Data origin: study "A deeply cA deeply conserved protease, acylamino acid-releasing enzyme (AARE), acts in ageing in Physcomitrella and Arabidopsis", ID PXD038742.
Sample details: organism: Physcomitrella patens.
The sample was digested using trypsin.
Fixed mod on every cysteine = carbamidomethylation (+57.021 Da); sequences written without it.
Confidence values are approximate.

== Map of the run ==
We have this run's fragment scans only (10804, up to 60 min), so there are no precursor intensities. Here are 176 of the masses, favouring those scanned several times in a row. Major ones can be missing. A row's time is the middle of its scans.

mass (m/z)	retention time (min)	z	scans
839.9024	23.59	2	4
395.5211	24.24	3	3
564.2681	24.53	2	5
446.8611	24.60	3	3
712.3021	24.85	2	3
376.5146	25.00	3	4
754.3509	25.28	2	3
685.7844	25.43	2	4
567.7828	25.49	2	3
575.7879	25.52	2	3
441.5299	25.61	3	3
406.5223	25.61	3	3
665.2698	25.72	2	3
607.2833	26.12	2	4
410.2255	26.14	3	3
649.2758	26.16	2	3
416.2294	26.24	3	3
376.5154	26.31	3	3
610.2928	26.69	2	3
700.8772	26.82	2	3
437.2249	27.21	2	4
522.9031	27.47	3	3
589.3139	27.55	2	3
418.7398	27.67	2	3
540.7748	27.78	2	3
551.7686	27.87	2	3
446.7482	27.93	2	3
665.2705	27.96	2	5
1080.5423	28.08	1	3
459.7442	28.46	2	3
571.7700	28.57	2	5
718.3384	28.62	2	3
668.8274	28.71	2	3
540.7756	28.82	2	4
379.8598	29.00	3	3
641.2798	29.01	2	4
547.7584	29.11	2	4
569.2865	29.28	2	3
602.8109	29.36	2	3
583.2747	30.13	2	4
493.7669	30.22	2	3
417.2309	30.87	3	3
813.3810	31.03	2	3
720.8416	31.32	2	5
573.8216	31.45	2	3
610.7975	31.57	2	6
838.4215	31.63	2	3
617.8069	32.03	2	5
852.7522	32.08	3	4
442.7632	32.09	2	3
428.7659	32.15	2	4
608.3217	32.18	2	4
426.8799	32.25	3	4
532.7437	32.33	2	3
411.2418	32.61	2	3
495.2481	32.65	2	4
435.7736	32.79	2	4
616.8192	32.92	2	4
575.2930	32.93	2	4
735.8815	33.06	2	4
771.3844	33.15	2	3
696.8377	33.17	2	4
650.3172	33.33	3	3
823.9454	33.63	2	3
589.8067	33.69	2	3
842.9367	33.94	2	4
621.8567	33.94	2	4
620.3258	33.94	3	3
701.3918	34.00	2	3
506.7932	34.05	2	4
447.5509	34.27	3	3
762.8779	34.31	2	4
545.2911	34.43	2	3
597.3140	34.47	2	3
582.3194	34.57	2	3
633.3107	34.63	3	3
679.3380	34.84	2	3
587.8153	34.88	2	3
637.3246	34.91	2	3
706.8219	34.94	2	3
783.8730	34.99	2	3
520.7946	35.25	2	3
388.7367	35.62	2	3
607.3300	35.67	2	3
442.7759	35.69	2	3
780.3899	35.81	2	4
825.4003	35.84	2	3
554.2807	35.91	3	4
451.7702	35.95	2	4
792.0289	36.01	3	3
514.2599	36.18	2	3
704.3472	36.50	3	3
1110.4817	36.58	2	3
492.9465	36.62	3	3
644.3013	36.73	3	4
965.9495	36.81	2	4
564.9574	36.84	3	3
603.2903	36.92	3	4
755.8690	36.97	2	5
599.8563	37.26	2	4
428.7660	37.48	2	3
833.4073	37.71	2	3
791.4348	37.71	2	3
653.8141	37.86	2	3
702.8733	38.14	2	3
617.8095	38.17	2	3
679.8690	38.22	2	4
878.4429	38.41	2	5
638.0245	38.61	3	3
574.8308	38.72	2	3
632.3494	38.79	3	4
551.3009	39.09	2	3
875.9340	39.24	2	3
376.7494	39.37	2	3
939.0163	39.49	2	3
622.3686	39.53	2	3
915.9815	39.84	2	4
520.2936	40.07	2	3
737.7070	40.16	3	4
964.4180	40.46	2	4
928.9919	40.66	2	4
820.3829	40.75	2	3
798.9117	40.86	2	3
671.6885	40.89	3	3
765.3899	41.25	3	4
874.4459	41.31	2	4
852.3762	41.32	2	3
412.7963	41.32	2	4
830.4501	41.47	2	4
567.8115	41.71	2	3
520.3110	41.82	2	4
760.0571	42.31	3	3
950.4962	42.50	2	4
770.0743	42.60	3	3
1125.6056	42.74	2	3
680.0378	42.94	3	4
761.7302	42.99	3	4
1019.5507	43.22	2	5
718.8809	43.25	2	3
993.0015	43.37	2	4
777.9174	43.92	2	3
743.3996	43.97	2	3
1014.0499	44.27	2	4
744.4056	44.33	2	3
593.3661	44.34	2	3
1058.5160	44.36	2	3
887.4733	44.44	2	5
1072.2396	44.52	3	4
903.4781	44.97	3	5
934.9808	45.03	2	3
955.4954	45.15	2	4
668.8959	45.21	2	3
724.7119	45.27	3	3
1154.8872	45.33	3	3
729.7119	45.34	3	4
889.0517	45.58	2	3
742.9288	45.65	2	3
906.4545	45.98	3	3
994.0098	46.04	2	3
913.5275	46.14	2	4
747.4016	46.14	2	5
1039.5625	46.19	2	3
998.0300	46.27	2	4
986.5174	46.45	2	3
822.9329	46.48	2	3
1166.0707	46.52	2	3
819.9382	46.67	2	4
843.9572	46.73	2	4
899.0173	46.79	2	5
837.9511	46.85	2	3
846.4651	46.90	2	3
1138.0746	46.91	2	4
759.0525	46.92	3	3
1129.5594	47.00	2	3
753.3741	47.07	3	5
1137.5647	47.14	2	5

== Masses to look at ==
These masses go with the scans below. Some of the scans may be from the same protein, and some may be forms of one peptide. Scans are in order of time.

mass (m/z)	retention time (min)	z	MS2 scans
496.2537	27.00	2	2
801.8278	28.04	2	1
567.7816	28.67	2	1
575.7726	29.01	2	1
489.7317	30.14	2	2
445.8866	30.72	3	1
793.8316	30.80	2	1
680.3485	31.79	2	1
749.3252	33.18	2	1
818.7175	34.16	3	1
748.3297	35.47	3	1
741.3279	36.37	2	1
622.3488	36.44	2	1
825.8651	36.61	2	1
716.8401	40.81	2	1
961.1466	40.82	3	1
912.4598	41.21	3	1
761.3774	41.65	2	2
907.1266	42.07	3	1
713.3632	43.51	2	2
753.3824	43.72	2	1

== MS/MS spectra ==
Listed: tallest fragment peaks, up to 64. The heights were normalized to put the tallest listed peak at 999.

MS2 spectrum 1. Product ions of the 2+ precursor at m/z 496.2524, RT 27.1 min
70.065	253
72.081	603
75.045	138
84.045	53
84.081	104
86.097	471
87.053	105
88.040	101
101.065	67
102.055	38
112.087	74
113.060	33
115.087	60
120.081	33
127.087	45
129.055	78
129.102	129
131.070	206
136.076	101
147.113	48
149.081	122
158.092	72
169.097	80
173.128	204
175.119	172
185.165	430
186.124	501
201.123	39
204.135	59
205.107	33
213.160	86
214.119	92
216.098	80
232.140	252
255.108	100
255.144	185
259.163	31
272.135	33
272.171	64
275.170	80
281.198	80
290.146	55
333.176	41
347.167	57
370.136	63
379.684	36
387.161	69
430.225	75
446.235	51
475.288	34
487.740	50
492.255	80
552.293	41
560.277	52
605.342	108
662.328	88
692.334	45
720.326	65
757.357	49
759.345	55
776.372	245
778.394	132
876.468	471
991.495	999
Top candidate: DRDIGYPR (prob. 0.99)
Source protein: RRM domain-containing protein (LOC112282554, A0A2K1KI41, Physcomitrium patens)
Labelled peaks:
175.119,y1
272.171,y2
492.255,y4
605.342,y5
876.468,y7
272.135,b2
387.161,b3
720.326,b6
158.092,y1-NH3
255.144,y2-NH3
430.225,y7-NH3^2
255.108,b2-NH3
370.136,b3-NH3
88.040,a1
692.334,a6
487.740,parent-NH3^2
991.495,parent
70.065,imm(P)
86.097,imm(L/I)
112.087,imm(R-NH3)
136.076,imm(Y)

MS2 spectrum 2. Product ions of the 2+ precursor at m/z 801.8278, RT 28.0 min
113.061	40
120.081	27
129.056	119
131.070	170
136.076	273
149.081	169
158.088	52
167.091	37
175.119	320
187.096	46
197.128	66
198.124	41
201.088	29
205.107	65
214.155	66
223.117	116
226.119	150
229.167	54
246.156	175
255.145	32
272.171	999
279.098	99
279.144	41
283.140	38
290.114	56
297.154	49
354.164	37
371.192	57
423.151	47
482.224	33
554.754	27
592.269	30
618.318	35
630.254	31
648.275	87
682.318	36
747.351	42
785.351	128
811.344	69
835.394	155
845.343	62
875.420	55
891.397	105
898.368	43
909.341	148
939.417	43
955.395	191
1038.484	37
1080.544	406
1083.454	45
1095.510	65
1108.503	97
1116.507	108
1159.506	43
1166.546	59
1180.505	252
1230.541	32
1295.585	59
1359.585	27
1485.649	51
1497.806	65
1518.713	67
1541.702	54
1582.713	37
Top candidate: GSYDPQGSYGGM(ox)DPR (prob. 0.99)
Source protein: HMA domain-containing protein (LOC112292404, A0A2K1JCR1, Physcomitrium patens)
Labelled peaks:
175.119,y1
272.171,y2
811.344,y7
898.368,y8
1083.454,y10
1180.505,y11
423.151,b4
255.145,y2-NH3
891.397,y9-CH4SO
1116.507,y11-CH4SO
290.114,b3-H2O
630.254,b6-H2O
283.140,int(PQG)
136.076,imm(Y)

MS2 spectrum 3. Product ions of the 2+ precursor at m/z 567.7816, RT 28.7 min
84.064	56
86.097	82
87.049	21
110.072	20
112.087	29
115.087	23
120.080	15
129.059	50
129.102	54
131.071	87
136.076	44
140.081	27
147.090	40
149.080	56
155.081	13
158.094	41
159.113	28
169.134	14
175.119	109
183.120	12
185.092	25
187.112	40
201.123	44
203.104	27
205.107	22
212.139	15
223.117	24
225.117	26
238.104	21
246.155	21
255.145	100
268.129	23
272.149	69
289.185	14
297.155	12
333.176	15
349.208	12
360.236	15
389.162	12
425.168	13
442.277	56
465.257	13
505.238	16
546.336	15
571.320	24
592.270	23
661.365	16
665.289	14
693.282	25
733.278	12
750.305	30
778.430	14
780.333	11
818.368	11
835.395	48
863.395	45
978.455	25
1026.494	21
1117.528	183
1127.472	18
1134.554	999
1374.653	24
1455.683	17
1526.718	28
Top candidate: RDYEEGLPR (prob. 0.99)
Source protein: RRM domain-containing protein (LOC112282554, A0A2K1KI41, Physcomitrium patens)
Labelled peaks:
175.119,y1
442.277,y4
571.320,y5
978.455,y8
693.282,b5
750.305,b6
863.395,b7
158.094,y1-NH3
255.145,y2-NH3
733.278,b6-NH3
665.289,a5
835.395,a7
1134.554,parent
86.097,imm(L/I)
112.087,imm(R-NH3)
136.076,imm(Y)

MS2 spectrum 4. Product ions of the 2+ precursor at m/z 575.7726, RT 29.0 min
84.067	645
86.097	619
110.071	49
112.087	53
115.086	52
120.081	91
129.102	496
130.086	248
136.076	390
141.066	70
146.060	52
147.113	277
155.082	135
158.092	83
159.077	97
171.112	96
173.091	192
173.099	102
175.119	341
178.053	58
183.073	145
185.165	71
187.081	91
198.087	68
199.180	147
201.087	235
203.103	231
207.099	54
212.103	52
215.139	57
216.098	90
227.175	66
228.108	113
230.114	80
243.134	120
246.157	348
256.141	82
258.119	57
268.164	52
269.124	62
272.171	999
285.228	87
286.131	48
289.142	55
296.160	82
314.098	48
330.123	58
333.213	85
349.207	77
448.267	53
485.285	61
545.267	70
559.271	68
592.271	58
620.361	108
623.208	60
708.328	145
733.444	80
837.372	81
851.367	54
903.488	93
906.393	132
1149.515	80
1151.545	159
Top candidate: EALEYASDPR (prob. 0.99)
Source protein: non-specific serine/threonine protein kinase (LOC112294760, A0A2K1J3W7, Physcomitrium patens)
Labelled peaks:
175.119,y1
272.171,y2
545.267,y5
708.328,y6
837.372,y7
201.087,b2
158.092,y1-NH3
296.160,b3-H2O
173.091,a2
86.097,imm(L/I)
112.087,imm(R-NH3)
136.076,imm(Y)

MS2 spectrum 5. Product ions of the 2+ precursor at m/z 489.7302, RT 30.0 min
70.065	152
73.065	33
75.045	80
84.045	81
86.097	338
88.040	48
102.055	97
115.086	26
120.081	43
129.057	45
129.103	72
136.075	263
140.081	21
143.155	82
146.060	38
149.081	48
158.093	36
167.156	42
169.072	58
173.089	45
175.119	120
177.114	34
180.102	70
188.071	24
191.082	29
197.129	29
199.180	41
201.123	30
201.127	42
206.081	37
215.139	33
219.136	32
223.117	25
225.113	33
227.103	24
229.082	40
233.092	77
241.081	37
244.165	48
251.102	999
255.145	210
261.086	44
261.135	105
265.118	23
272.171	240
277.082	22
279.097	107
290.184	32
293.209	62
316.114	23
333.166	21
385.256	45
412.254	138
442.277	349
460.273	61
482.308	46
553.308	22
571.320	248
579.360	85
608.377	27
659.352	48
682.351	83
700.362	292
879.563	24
Compared with scan 3, this peptide measures about 156.10 Da lighter. Recurring here: that scan's y1, y4 and y5.
Top candidate: DYEEGLPR (prob. 0.99)
Source protein: RRM domain-containing protein (LOC112282554, A0A2K1KI41, Physcomitrium patens)
Labelled peaks:
175.119,y1
272.171,y2
385.256,y3
442.277,y4
571.320,y5
700.362,y6
279.097,b2
158.093,y1-NH3
255.145,y2-NH3
553.308,y5-H2O
682.351,y6-H2O
261.086,b2-H2O
88.040,a1
251.102,a2
316.114,int(EEG)
70.065,imm(P)
84.045,imm(E-H2O)
86.097,imm(L/I)
102.055,imm(E)
136.075,imm(Y)

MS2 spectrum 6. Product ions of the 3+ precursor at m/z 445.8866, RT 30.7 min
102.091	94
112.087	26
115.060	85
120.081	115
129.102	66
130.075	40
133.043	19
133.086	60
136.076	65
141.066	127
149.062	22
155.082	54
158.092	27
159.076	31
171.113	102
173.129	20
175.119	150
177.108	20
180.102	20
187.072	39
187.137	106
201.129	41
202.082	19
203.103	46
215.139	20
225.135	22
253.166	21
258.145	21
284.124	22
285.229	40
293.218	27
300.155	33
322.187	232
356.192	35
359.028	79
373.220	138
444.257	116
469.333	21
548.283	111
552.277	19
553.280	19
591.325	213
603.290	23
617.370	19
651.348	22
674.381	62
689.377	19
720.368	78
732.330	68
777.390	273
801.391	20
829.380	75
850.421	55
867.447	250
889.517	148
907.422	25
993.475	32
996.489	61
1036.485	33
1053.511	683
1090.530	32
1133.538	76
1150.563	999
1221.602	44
Top candidate: GGAPGEYRPEFR (prob. 0.99)
Source protein: Plectin/eS10 N-terminal domain-containing protein (LOC112273316, A0A2K1L262, Physcomitrium patens)
Labelled peaks:
175.119,y1
322.187,y2
548.283,y4
867.447,y6
996.489,y7
1053.511,y8
1150.563,y9
1221.602,y10
850.421,y6-NH3
1036.485,y8-NH3
1133.538,y9-NH3
158.092,a3
155.082,int(PG)
159.076,int(GE-CO)
187.072,int(GE)
284.124,int(PGE)
603.290,int(PGEYR)
112.087,imm(R-NH3)
120.081,imm(F)
136.076,imm(Y)

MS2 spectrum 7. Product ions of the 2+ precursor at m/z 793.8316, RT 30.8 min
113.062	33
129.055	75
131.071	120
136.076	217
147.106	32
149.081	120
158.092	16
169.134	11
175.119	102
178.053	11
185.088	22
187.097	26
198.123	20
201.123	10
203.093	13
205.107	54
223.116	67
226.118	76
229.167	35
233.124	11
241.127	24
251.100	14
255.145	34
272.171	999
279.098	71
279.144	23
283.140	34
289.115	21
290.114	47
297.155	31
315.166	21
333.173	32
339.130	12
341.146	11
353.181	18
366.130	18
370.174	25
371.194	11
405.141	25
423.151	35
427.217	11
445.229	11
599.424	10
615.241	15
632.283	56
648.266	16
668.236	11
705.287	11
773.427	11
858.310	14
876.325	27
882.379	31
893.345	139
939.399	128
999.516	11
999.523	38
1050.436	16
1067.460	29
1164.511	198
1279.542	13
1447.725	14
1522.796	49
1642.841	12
Against scan 2, the neutral mass is about 15.99 Da lighter. The peaks in common include scan 2's b4, y1 and y2. Shifted by that mass: scan 2's y8 to 882.379, y10 to 1067.460, y11 to 1164.511.
Top candidate: GSYDPQGSYGGMDPR (prob. 0.99)
Source protein: HMA domain-containing protein (LOC112292404, A0A2K1JCR1, Physcomitrium patens)
Labelled peaks:
175.119,y1
272.171,y2
632.283,y6
882.379,y8
939.399,y9
1067.460,y10
1164.511,y11
1279.542,y12
423.151,b4
648.266,b6
705.287,b7
158.092,y1-NH3
255.145,y2-NH3
370.174,y3-NH3
1050.436,y10-NH3
290.114,b3-H2O
405.141,b4-H2O
198.123,int(PQ-CO)
226.118,int(PQ)
279.098,int(YD)
283.140,int(PQG)
341.146,int(DPQ)
366.130,int(SYD)
136.076,imm(Y)

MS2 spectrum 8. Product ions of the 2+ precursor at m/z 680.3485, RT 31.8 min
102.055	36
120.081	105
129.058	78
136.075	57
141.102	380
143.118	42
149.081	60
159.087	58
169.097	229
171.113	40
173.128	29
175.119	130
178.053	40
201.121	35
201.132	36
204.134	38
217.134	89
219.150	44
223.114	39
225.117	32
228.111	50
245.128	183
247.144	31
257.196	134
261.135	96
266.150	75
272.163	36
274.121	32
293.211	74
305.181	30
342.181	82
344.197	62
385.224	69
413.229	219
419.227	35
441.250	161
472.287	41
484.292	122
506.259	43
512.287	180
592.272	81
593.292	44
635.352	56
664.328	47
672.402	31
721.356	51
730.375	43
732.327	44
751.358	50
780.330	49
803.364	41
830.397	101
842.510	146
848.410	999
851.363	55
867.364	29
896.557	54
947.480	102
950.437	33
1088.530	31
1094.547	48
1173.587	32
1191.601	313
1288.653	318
Top candidate: APPFVPSASSNTGK (prob. 0.99)
Source protein: THO complex subunit 2 (LOC112288566, A0A7I4A9D6, Physcomitrium patens)
Labelled peaks:
204.134,y2
305.181,y3
419.227,y4
506.259,y5
593.292,y6
664.328,y7
751.358,y8
848.410,y9
947.480,y10
1094.547,y11
1191.601,y12
1288.653,y13
169.097,b2
266.150,b3
512.287,b5
830.397,y9-H2O
1173.587,y12-H2O
141.102,a2
484.292,a5
217.134,int(PF-CO)
219.150,int(FV-CO)
245.128,int(PF)
247.144,int(FV)
342.181,int(PPF)
344.197,int(PFV)
441.250,int(PPFV)
120.081,imm(F)

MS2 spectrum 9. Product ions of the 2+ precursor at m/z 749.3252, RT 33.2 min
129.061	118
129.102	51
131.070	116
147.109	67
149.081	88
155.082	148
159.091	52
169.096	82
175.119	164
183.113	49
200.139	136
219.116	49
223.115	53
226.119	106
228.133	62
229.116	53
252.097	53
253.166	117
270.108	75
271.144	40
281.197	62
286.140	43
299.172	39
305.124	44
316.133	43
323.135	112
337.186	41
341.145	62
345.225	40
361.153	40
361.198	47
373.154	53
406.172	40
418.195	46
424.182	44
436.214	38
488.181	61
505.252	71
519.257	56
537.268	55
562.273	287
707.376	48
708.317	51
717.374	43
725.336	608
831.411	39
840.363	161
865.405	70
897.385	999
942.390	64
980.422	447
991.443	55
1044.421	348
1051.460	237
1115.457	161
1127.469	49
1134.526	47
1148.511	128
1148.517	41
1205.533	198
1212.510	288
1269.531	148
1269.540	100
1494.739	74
Top candidate: LDGPAM(ox)GDYGGSWR (prob. 0.99)
Source protein: RRM domain-containing protein (LOC112282554, A0A2K1KI41, Physcomitrium patens)
Labelled peaks:
175.119,y1
361.198,y2
505.252,y4
562.273,y5
725.336,y6
840.363,y7
897.385,y8
1044.421,y9
1115.457,y10
1212.510,y11
1269.531,y12
229.116,b2
286.140,b3
980.422,y9-CH4SO
1051.460,y10-CH4SO
1148.511,y11-CH4SO
1205.533,y12-CH4SO
436.214,b5-H2O
537.268,b6-CH4SO
155.082,int(GP)
169.096,int(PA)
226.119,int(GPA)
270.108,int(DGP)
316.133,int(PAM(ox))
341.145,int(DGPA)
373.154,int(GPAM(ox))
488.181,int(PAM(ox)GD)
159.091,imm(W)

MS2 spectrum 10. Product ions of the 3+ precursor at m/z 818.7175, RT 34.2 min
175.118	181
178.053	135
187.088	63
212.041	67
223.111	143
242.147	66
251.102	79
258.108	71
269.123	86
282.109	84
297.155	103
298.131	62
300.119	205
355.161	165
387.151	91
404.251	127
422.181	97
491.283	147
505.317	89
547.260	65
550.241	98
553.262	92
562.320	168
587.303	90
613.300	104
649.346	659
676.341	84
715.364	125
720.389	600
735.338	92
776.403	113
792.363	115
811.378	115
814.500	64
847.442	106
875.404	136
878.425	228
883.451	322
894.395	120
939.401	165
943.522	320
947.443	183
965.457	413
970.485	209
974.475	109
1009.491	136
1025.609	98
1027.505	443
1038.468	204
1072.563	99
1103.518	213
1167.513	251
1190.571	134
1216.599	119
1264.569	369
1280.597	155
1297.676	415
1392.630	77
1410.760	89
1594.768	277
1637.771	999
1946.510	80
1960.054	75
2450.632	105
Top candidate: KLDTEQYSPSDYGSYASASGTVK (prob. 0.99)
Source protein: non-specific serine/threonine protein kinase (LOC112294760, A0A2K1J3W7, Physcomitrium patens)
Labelled peaks:
404.251,y4
491.283,y5
562.320,y6
649.346,y7
720.389,y8
883.451,y9
970.485,y10
1027.505,y11
1190.571,y12
1392.630,y14
587.303,b5
715.364,b6
878.425,b7
965.457,b8
1264.569,b11
1009.491,y11-H2O
947.443,b8-H2O
894.395,b16-H2O^2
251.102,int(YS)
258.108,int(EQ)
282.109,int(PSD-H2O)
300.119,int(PSD)
387.151,int(SPSD)

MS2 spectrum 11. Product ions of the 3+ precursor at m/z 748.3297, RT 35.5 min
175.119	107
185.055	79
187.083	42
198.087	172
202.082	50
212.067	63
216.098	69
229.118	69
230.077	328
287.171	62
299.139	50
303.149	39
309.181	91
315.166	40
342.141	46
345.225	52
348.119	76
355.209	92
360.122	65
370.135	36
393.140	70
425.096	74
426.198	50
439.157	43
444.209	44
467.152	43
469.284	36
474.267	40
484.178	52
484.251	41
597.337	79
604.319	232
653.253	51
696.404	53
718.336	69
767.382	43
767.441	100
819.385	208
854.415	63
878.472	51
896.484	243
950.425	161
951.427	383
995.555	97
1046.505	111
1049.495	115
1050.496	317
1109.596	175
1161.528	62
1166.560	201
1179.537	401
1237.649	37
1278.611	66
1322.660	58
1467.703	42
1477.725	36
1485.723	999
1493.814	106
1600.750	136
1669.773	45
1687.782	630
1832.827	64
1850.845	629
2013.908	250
Top candidate: DNYYSDYRPSQSYPANFR (prob. 0.99)
Source protein: HMA domain-containing protein (LOC112292404, A0A2K1JCR1, Physcomitrium patens)
Labelled peaks:
175.119,y1
604.319,y5
767.382,y6
854.415,y7
1166.560,y10
1322.660,y11
1485.723,y12
1600.750,y13
1687.782,y14
1850.845,y15
2013.908,y16
230.077,b2
393.140,b3
1467.703,y12-H2O
1669.773,y14-H2O
1832.827,y15-H2O
212.067,b2-H2O
202.082,a2
Probable co-eluting peptide: GSAVEVMTDEEGLR, charge 2, m/z 746.85; its peaks: b3 216.098, b4 315.166, y3 345.225, b5 444.209, y4 474.267, y6 718.336, y7 819.385, y8 950.425, y9 1049.495

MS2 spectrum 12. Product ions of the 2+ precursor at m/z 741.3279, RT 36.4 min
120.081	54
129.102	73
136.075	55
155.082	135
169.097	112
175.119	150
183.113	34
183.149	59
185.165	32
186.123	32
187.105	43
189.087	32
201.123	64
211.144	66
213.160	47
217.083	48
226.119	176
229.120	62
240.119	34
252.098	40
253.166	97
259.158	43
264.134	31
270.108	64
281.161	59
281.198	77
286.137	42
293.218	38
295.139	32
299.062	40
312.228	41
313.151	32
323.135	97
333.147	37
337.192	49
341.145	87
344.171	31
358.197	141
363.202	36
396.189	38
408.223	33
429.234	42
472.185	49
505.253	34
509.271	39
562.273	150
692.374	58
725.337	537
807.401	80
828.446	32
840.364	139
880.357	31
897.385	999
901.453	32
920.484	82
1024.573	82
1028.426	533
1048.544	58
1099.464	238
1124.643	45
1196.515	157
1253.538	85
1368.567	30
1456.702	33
Relative to scan 9, this peptide measures about 15.99 Da lighter. The peaks in common include that scan's b2, b3, y1, y4, y5, y6, y7 and y8. Moved by the same mass: that scan's y9 to 1028.426, y10 to 1099.464, y11 to 1196.515, y12 to 1253.538.
Top candidate: LDGPAMGDYGGSWR (prob. 0.99)
Source protein: RRM domain-containing protein (LOC112282554, A0A2K1KI41, Physcomitrium patens)
Labelled peaks:
175.119,y1
505.253,y4
562.273,y5
725.337,y6
840.364,y7
897.385,y8
1028.426,y9
1099.464,y10
1196.515,y11
1253.538,y12
1368.567,y13
229.120,b2
286.137,b3
344.171,y2-NH3
880.357,y8-NH3
201.123,a2
155.082,int(GP)
169.097,int(PA)
226.119,int(GPA)
270.108,int(DGP)
341.145,int(DGPA)
472.185,int(PAMGD)
136.075,imm(Y)

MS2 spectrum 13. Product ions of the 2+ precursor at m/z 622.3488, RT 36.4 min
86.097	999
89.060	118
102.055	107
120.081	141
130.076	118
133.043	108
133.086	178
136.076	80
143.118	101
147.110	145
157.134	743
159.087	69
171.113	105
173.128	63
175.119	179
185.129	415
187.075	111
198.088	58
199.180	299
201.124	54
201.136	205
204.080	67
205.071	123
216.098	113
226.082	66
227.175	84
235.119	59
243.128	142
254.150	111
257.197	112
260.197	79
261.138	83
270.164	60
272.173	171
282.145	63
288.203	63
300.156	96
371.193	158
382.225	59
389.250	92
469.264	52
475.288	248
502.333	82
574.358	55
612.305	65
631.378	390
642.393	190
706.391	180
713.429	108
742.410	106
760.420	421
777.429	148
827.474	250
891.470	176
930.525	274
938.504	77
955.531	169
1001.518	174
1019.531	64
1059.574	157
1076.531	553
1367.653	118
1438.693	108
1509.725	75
Top candidate: ALEGIEGVSQIK (prob. 0.99)
Source protein: HMA domain-containing protein (LOC112281054, A0A2K1L9N2, Physcomitrium patens)
Labelled peaks:
260.197,y2
475.288,y4
574.358,y5
631.378,y6
760.420,y7
930.525,y9
1059.574,y10
185.129,b2
371.193,b4
742.410,y7-H2O
157.134,a2
282.145,int(LEG-H2O)
300.156,int(LEG)
86.097,imm(L/I)
102.055,imm(E)

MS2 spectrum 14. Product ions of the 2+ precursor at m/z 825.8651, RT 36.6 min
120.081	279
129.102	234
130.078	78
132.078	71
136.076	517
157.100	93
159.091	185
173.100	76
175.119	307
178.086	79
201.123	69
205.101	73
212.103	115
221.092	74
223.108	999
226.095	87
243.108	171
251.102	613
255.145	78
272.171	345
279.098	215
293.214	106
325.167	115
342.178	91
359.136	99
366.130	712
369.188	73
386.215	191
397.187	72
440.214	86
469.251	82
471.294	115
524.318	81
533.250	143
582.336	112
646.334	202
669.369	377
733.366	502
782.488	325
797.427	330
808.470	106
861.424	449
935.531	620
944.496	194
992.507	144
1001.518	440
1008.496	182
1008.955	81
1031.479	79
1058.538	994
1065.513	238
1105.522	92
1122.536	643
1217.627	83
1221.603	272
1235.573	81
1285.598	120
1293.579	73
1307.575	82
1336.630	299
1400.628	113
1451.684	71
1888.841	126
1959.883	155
Top candidate: SYDYGGFQSLM(ox)NPR (prob. 0.99)
Source protein: HMA domain-containing protein (LOC112292404, A0A2K1JCR1, Physcomitrium patens)
Labelled peaks:
175.119,y1
272.171,y2
386.215,y3
533.250,y4
646.334,y5
733.366,y6
861.424,y7
1008.496,y8
1065.513,y9
1122.536,y10
1285.598,y11
1400.628,y12
251.102,b2
366.130,b3
255.145,y2-NH3
369.188,y3-NH3
469.251,y4-CH4SO
582.336,y5-CH4SO
669.369,y6-CH4SO
797.427,y7-CH4SO
944.496,y8-CH4SO
1001.518,y9-CH4SO
1058.538,y10-CH4SO
1221.603,y11-CH4SO
1336.630,y12-CH4SO
223.108,a2
201.123,int(SL)
212.103,int(NP)
221.092,int(YG)
279.098,int(YD)
359.136,int(M(ox)NP)
120.081,imm(F)
136.076,imm(Y)

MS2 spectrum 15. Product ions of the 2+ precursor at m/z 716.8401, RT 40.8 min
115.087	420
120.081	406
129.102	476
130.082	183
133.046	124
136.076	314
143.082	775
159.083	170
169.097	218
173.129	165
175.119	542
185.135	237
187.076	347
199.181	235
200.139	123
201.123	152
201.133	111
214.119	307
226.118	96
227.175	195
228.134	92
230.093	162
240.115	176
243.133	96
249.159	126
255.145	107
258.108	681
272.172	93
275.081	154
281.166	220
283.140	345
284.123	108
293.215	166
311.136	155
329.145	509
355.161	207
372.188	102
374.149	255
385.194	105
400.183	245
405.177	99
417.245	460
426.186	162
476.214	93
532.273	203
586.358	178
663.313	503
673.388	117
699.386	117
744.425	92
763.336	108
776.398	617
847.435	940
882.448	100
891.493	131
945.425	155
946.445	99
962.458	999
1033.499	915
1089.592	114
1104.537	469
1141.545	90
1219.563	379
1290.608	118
Top candidate: AAADAADALMDLER (prob. 0.99)
Source protein: non-specific serine/threonine protein kinase (LOC112294760, A0A2K1J3W7, Physcomitrium patens)
Labelled peaks:
175.119,y1
417.245,y3
532.273,y4
663.313,y5
776.398,y6
847.435,y7
962.458,y8
1033.499,y9
1104.537,y10
1219.563,y11
1290.608,y12
143.082,b2
214.119,b3
329.145,b4
400.183,b5
311.136,b4-H2O
115.087,a2
372.188,a5
243.133,int(LE)
258.108,int(AAD)

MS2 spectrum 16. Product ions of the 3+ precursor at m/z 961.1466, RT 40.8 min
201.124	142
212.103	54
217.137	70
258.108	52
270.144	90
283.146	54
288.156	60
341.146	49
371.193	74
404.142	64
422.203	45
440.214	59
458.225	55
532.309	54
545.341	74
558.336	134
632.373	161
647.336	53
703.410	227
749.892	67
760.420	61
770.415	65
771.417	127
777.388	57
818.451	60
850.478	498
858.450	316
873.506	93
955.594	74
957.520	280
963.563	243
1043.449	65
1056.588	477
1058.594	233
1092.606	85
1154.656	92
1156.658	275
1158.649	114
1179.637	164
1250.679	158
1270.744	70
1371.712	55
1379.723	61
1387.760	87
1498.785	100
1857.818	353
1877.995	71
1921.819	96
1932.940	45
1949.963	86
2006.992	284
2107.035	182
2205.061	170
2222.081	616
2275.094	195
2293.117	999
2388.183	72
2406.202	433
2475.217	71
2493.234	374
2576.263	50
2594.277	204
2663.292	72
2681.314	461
Top candidate: SLSTSLANTGGNRNEEASEIFASGTIVR (prob. 0.99)
Source protein: non-specific serine/threonine protein kinase (LOC112294760, A0A2K1J3W7, Physcomitrium patens)
Labelled peaks:
545.341,y5
632.373,y6
703.410,y7
850.478,y8
963.563,y9
1092.606,y10
1179.637,y11
1250.679,y12
1379.723,y13
1949.963,y18
2006.992,y19
2222.081,y21
2293.117,y22
2406.202,y23
2493.234,y24
2594.277,y25
2681.314,y26
201.124,b2
288.156,b3
1932.940,y18-NH3
2205.061,y21-NH3
2275.094,y22-H2O
2388.183,y23-H2O
2475.217,y24-H2O
2576.263,y25-H2O
2663.292,y26-H2O
270.144,b3-H2O
371.193,b4-H2O
458.225,b5-H2O

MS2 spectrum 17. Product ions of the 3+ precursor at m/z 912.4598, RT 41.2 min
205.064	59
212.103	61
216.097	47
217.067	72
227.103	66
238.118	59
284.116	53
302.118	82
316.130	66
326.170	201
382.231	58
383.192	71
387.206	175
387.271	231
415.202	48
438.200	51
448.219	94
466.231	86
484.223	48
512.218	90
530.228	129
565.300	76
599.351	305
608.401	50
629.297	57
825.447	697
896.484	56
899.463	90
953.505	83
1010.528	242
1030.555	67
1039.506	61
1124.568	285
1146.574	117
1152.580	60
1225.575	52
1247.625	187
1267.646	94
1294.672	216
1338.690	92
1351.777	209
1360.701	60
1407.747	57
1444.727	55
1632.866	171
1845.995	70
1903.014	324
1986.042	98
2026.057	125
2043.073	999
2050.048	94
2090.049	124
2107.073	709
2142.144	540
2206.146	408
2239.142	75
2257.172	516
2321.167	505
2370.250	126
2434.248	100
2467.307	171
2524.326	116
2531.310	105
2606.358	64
Top candidate: M(ox)GPLDVGM(ox)GGRPGALGLNGGAPEPDVLR (prob. 0.99)
Source protein: RRM domain-containing protein (LOC112282554, A0A2K1KI41, Physcomitrium patens)
Labelled peaks:
387.271,y3
599.351,y5
825.447,y7
896.484,y8
953.505,y9
1010.528,y10
1124.568,y11
1294.672,y13
1407.747,y14
1632.866,y17
1845.995,y19
1903.014,y20
2050.048,y21
2107.073,y22
2206.146,y23
2321.167,y24
2434.248,y25
2531.310,y26
205.064,b2
302.118,b3
415.202,b4
530.228,b5
629.297,b6
1986.042,y21-CH4SO
2043.073,y22-CH4SO
2090.049,y22-NH3
2142.144,y23-CH4SO
2257.172,y24-CH4SO
1152.580,y24-NH3^2
2370.250,y25-CH4SO
2467.307,y26-CH4SO
2524.326,y27-CH4SO
238.118,b3-CH4SO
466.231,b5-CH4SO
512.218,b5-H2O
565.300,b6-CH4SO
1039.506,b11-CH4SO
387.206,a4
227.103,int(PE)
326.170,int(PLD)
383.192,int(GPLD)

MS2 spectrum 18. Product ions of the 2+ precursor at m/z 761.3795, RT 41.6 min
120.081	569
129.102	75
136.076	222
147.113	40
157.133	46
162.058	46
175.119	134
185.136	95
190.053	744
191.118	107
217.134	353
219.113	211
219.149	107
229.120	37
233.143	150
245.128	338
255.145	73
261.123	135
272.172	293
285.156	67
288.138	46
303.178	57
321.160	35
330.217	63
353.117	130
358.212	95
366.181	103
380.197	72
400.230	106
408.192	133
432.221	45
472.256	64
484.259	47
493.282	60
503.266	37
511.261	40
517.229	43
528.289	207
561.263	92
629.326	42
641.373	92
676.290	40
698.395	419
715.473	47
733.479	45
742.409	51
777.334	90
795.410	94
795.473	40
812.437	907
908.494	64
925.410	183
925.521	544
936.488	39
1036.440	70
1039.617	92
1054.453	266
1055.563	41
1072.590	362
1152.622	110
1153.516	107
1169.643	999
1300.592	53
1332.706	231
Top candidate: (ac)-M(ox)YPFINGIQQPR (prob. 0.99)
Source protein: RRM domain-containing protein (LOC112282554, A0A2K1KI41, Physcomitrium patens)
Labelled peaks:
175.119,y1
272.172,y2
400.230,y3
528.289,y4
641.373,y5
698.395,y6
812.437,y7
925.521,y8
1072.590,y9
1169.643,y10
1332.706,y11
190.053,b1
353.117,b2
255.145,y2-NH3
511.261,y4-NH3
795.410,y7-NH3
908.494,y8-NH3
1055.563,y9-NH3
1152.622,y10-NH3
162.058,a1
217.134,int(PF-CO)
245.128,int(PF)
261.123,int(YP)
285.156,int(ING)
358.212,int(PFI)
408.192,int(YPF)
432.221,int(FING)
472.256,int(PFIN)
120.081,imm(F)
136.076,imm(Y)

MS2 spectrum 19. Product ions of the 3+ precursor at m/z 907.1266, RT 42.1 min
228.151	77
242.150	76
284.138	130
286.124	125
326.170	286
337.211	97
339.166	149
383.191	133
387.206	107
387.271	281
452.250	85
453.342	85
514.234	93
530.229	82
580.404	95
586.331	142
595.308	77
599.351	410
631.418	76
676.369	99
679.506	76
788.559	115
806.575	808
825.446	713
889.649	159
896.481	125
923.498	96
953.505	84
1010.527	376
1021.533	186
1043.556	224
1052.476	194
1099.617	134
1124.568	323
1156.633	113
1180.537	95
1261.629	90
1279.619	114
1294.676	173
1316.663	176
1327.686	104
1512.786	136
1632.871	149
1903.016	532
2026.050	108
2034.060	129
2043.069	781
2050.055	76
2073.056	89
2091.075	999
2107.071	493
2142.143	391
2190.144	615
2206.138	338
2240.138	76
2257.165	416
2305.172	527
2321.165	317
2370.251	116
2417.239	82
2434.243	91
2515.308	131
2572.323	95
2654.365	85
Compared with scan 17, the neutral mass is about 16.00 Da lighter. Recurring here: scan 17's y13, y17, y20, y21, y22, y23, y24 and y25. Shifted by that mass: that scan's b3 to 286.124, b5 to 514.234.
Top candidate: MGPLDVGM(ox)GGRPGALGLNGGAPEPDVLR (prob. 0.80) or M(ox)GPLDVGMGGRPGALGLNGGAPEPDVLR (prob. 0.15)
Source protein: RRM domain-containing protein (LOC112282554, A0A2K1KI41, Physcomitrium patens)
Labelled peaks, assuming the first:
387.271,y3
599.351,y5
825.446,y7
896.481,y8
953.505,y9
1010.527,y10
1124.568,y11
1294.676,y13
1632.871,y17
923.498,y19^2
1903.016,y20
2050.055,y21
2107.071,y22
2206.138,y23
2321.165,y24
2434.243,y25
286.124,b3
514.234,b5
2043.069,y22-CH4SO
2142.143,y23-CH4SO
2257.165,y24-CH4SO
2370.251,y25-CH4SO
2417.239,y25-NH3
242.150,int(GAL)
326.170,int(PLD)
383.191,int(GPLD)

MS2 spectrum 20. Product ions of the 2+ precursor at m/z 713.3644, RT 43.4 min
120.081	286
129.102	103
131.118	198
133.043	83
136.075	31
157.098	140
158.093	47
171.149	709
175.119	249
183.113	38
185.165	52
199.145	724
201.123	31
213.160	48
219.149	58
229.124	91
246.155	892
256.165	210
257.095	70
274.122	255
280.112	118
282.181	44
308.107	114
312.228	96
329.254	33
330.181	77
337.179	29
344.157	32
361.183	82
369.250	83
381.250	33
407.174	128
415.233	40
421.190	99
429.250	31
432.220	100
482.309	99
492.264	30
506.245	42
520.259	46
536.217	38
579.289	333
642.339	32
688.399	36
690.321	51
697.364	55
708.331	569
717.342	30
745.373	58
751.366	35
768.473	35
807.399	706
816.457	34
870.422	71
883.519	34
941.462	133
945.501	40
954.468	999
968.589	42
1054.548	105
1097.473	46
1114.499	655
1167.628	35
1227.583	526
Top candidate: VVLCFVEFADAR (prob. 0.99)
Source protein: RRM domain-containing protein (LOC112282554, A0A2K1KI41, Physcomitrium patens)
Labelled peaks:
175.119,y1
246.155,y2
361.183,y3
432.220,y4
579.289,y5
708.331,y6
807.399,y7
954.468,y8
1114.499,y9
1227.583,y10
199.145,b2
312.228,b3
158.093,y1-NH3
344.157,y3-NH3
690.321,y6-H2O
1097.473,y9-NH3
171.149,a2
185.165,int(VL-CO)
213.160,int(VL)
274.122,int(LC)
280.112,int(CF-CO)
308.107,int(CF)
407.174,int(CFV)
421.190,int(LCF)
520.259,int(VLCF)
536.217,int(CFVE)
120.081,imm(F)
133.043,imm(C(cam))

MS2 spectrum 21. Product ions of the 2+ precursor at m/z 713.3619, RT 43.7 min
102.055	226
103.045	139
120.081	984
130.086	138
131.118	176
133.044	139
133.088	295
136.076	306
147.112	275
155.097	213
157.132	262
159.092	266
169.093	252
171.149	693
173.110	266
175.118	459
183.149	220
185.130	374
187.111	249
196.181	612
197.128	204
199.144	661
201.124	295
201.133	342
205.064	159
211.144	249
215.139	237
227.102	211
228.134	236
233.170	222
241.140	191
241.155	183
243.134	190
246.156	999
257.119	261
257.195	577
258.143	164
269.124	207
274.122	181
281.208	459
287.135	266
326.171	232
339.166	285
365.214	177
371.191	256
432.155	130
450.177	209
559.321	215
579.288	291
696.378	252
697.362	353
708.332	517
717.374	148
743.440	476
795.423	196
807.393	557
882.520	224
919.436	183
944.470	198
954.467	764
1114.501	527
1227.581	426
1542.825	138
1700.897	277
Same precursor as scan 20 and at about the same time. Recurring here: that scan's y1, y2, y5, y6, y7, y8, y9 and y10.
Top candidate: VVLCFVEFADAR (prob. 0.99)
Source protein: RRM domain-containing protein (LOC112282554, A0A2K1KI41, Physcomitrium patens)
Labelled peaks:
175.118,y1
246.156,y2
579.288,y5
708.332,y6
807.393,y7
954.467,y8
1114.501,y9
1227.581,y10
199.144,b2
171.149,a2
102.055,imm(E)
120.081,imm(F)
133.044,imm(C(cam))

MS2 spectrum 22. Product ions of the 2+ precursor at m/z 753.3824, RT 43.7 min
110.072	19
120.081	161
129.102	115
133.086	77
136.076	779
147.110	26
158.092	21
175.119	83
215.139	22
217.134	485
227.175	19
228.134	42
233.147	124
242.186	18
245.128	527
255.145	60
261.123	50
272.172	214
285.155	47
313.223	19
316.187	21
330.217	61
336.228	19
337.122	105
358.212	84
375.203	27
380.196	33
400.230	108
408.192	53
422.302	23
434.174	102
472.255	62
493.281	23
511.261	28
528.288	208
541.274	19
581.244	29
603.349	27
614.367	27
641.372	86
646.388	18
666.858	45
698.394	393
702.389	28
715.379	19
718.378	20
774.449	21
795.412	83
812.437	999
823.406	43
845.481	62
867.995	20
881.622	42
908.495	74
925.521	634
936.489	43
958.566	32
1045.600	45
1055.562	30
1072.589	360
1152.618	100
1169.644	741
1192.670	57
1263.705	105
Compared with scan 18, this peptide measures about 15.99 Da lighter. Recurring here: that scan's y3, y4, y5, y6, y7, y8, y9 and y10. Moved by the same mass: scan 18's b2 to 337.122.
Top candidate: (ac)-MYPFINGIQQPR (prob. 0.99)
Source protein: RRM domain-containing protein (LOC112282554, A0A2K1KI41, Physcomitrium patens)
Labelled peaks:
175.119,y1
272.172,y2
400.230,y3
528.288,y4
641.372,y5
698.394,y6
812.437,y7
925.521,y8
1072.589,y9
1169.644,y10
666.858,y11^2
337.122,b2
434.174,b3
581.244,b4
158.092,y1-NH3
255.145,y2-NH3
511.261,y4-NH3
795.412,y7-NH3
908.495,y8-NH3
1055.562,y9-NH3
1152.618,y10-NH3
217.134,int(PF-CO)
228.134,int(IN)
245.128,int(PF)
261.123,int(YP)
285.155,int(ING)
358.212,int(PFI)
375.203,int(FIN)
408.192,int(YPF)
472.255,int(PFIN)
120.081,imm(F)
136.076,imm(Y)
Probable co-eluting peptide: IKAFSLAQSILTGR, charge 2, m/z 752.95; its peaks: b2 242.186, b3 313.223, y6 646.388, y7 774.449, y8 845.481, y9 958.566, y10 1045.600, y11 1192.670, y12 1263.705

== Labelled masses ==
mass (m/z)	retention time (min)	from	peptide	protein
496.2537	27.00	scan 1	DRDIGYPR	RRM domain-containing protein (A0A2K1KI41)
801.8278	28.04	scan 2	GSYDPQGSYGGM(ox)DPR	HMA domain-containing protein (A0A2K1JCR1)
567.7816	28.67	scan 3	RDYEEGLPR	RRM domain-containing protein (A0A2K1KI41)
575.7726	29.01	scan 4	EALEYASDPR	non-specific serine/threonine protein kinase (A0A2K1J3W7)
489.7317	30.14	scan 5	DYEEGLPR	RRM domain-containing protein (A0A2K1KI41)
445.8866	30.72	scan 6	GGAPGEYRPEFR	Plectin/eS10 N-terminal domain-containing protein (A0A2K1L262)
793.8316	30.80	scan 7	GSYDPQGSYGGMDPR	HMA domain-containing protein (A0A2K1JCR1)
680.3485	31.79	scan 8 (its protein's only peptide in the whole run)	APPFVPSASSNTGK	THO complex subunit 2 (A0A7I4A9D6) (rests on one peptide)
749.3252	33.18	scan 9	LDGPAM(ox)GDYGGSWR	RRM domain-containing protein (A0A2K1KI41)
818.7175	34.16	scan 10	KLDTEQYSPSDYGSYASASGTVK	non-specific serine/threonine protein kinase (A0A2K1J3W7)
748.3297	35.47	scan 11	DNYYSDYRPSQSYPANFR	HMA domain-containing protein (A0A2K1JCR1)
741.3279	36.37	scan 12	LDGPAMGDYGGSWR	RRM domain-containing protein (A0A2K1KI41)
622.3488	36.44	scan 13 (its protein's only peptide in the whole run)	ALEGIEGVSQIK	HMA domain-containing protein (A0A2K1L9N2) (rests on one peptide)
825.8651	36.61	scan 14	SYDYGGFQSLM(ox)NPR	HMA domain-containing protein (A0A2K1JCR1)
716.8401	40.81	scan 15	AAADAADALMDLER	non-specific serine/threonine protein kinase (A0A2K1J3W7)
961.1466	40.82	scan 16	SLSTSLANTGGNRNEEASEIFASGTIVR	non-specific serine/threonine protein kinase (A0A2K1J3W7)
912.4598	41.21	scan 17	M(ox)GPLDVGM(ox)GGRPGALGLNGGAPEPDVLR	RRM domain-containing protein (A0A2K1KI41)
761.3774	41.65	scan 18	(ac)-M(ox)YPFINGIQQPR	RRM domain-containing protein (A0A2K1KI41)
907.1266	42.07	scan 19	MGPLDVGM(ox)GGRPGALGLNGGAPEPDVLR (site uncertain)	RRM domain-containing protein (A0A2K1KI41)
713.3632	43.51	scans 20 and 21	VVLCFVEFADAR	RRM domain-containing protein (A0A2K1KI41)
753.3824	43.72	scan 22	(ac)-MYPFINGIQQPR	RRM domain-containing protein (A0A2K1KI41)

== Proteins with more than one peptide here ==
- Scans 1, 3, 5, 9, 12, 17, 18, 19, 20, 21 and 22: 7 peptides of RRM domain-containing protein (LOC112282554, A0A2K1KI41, Physcomitrium patens). These scans cover residues 1-26, 46-54, 62-69, 141-168 and 224-235 of its 302 residues.
- Scans 2, 7, 11 and 14: 3 peptides of HMA domain-containing protein (LOC112292404, A0A2K1JCR1, Physcomitrium patens). These scans cover residues 316-329, 337-351 and 379-396 of its 416 residues.
- Scans 4, 10, 15 and 16: 4 peptides of non-specific serine/threonine protein kinase (LOC112294760, A0A2K1J3W7, Physcomitrium patens). These scans cover residues 421-443, 455-482, 537-546 and 603-616 of its 711 residues.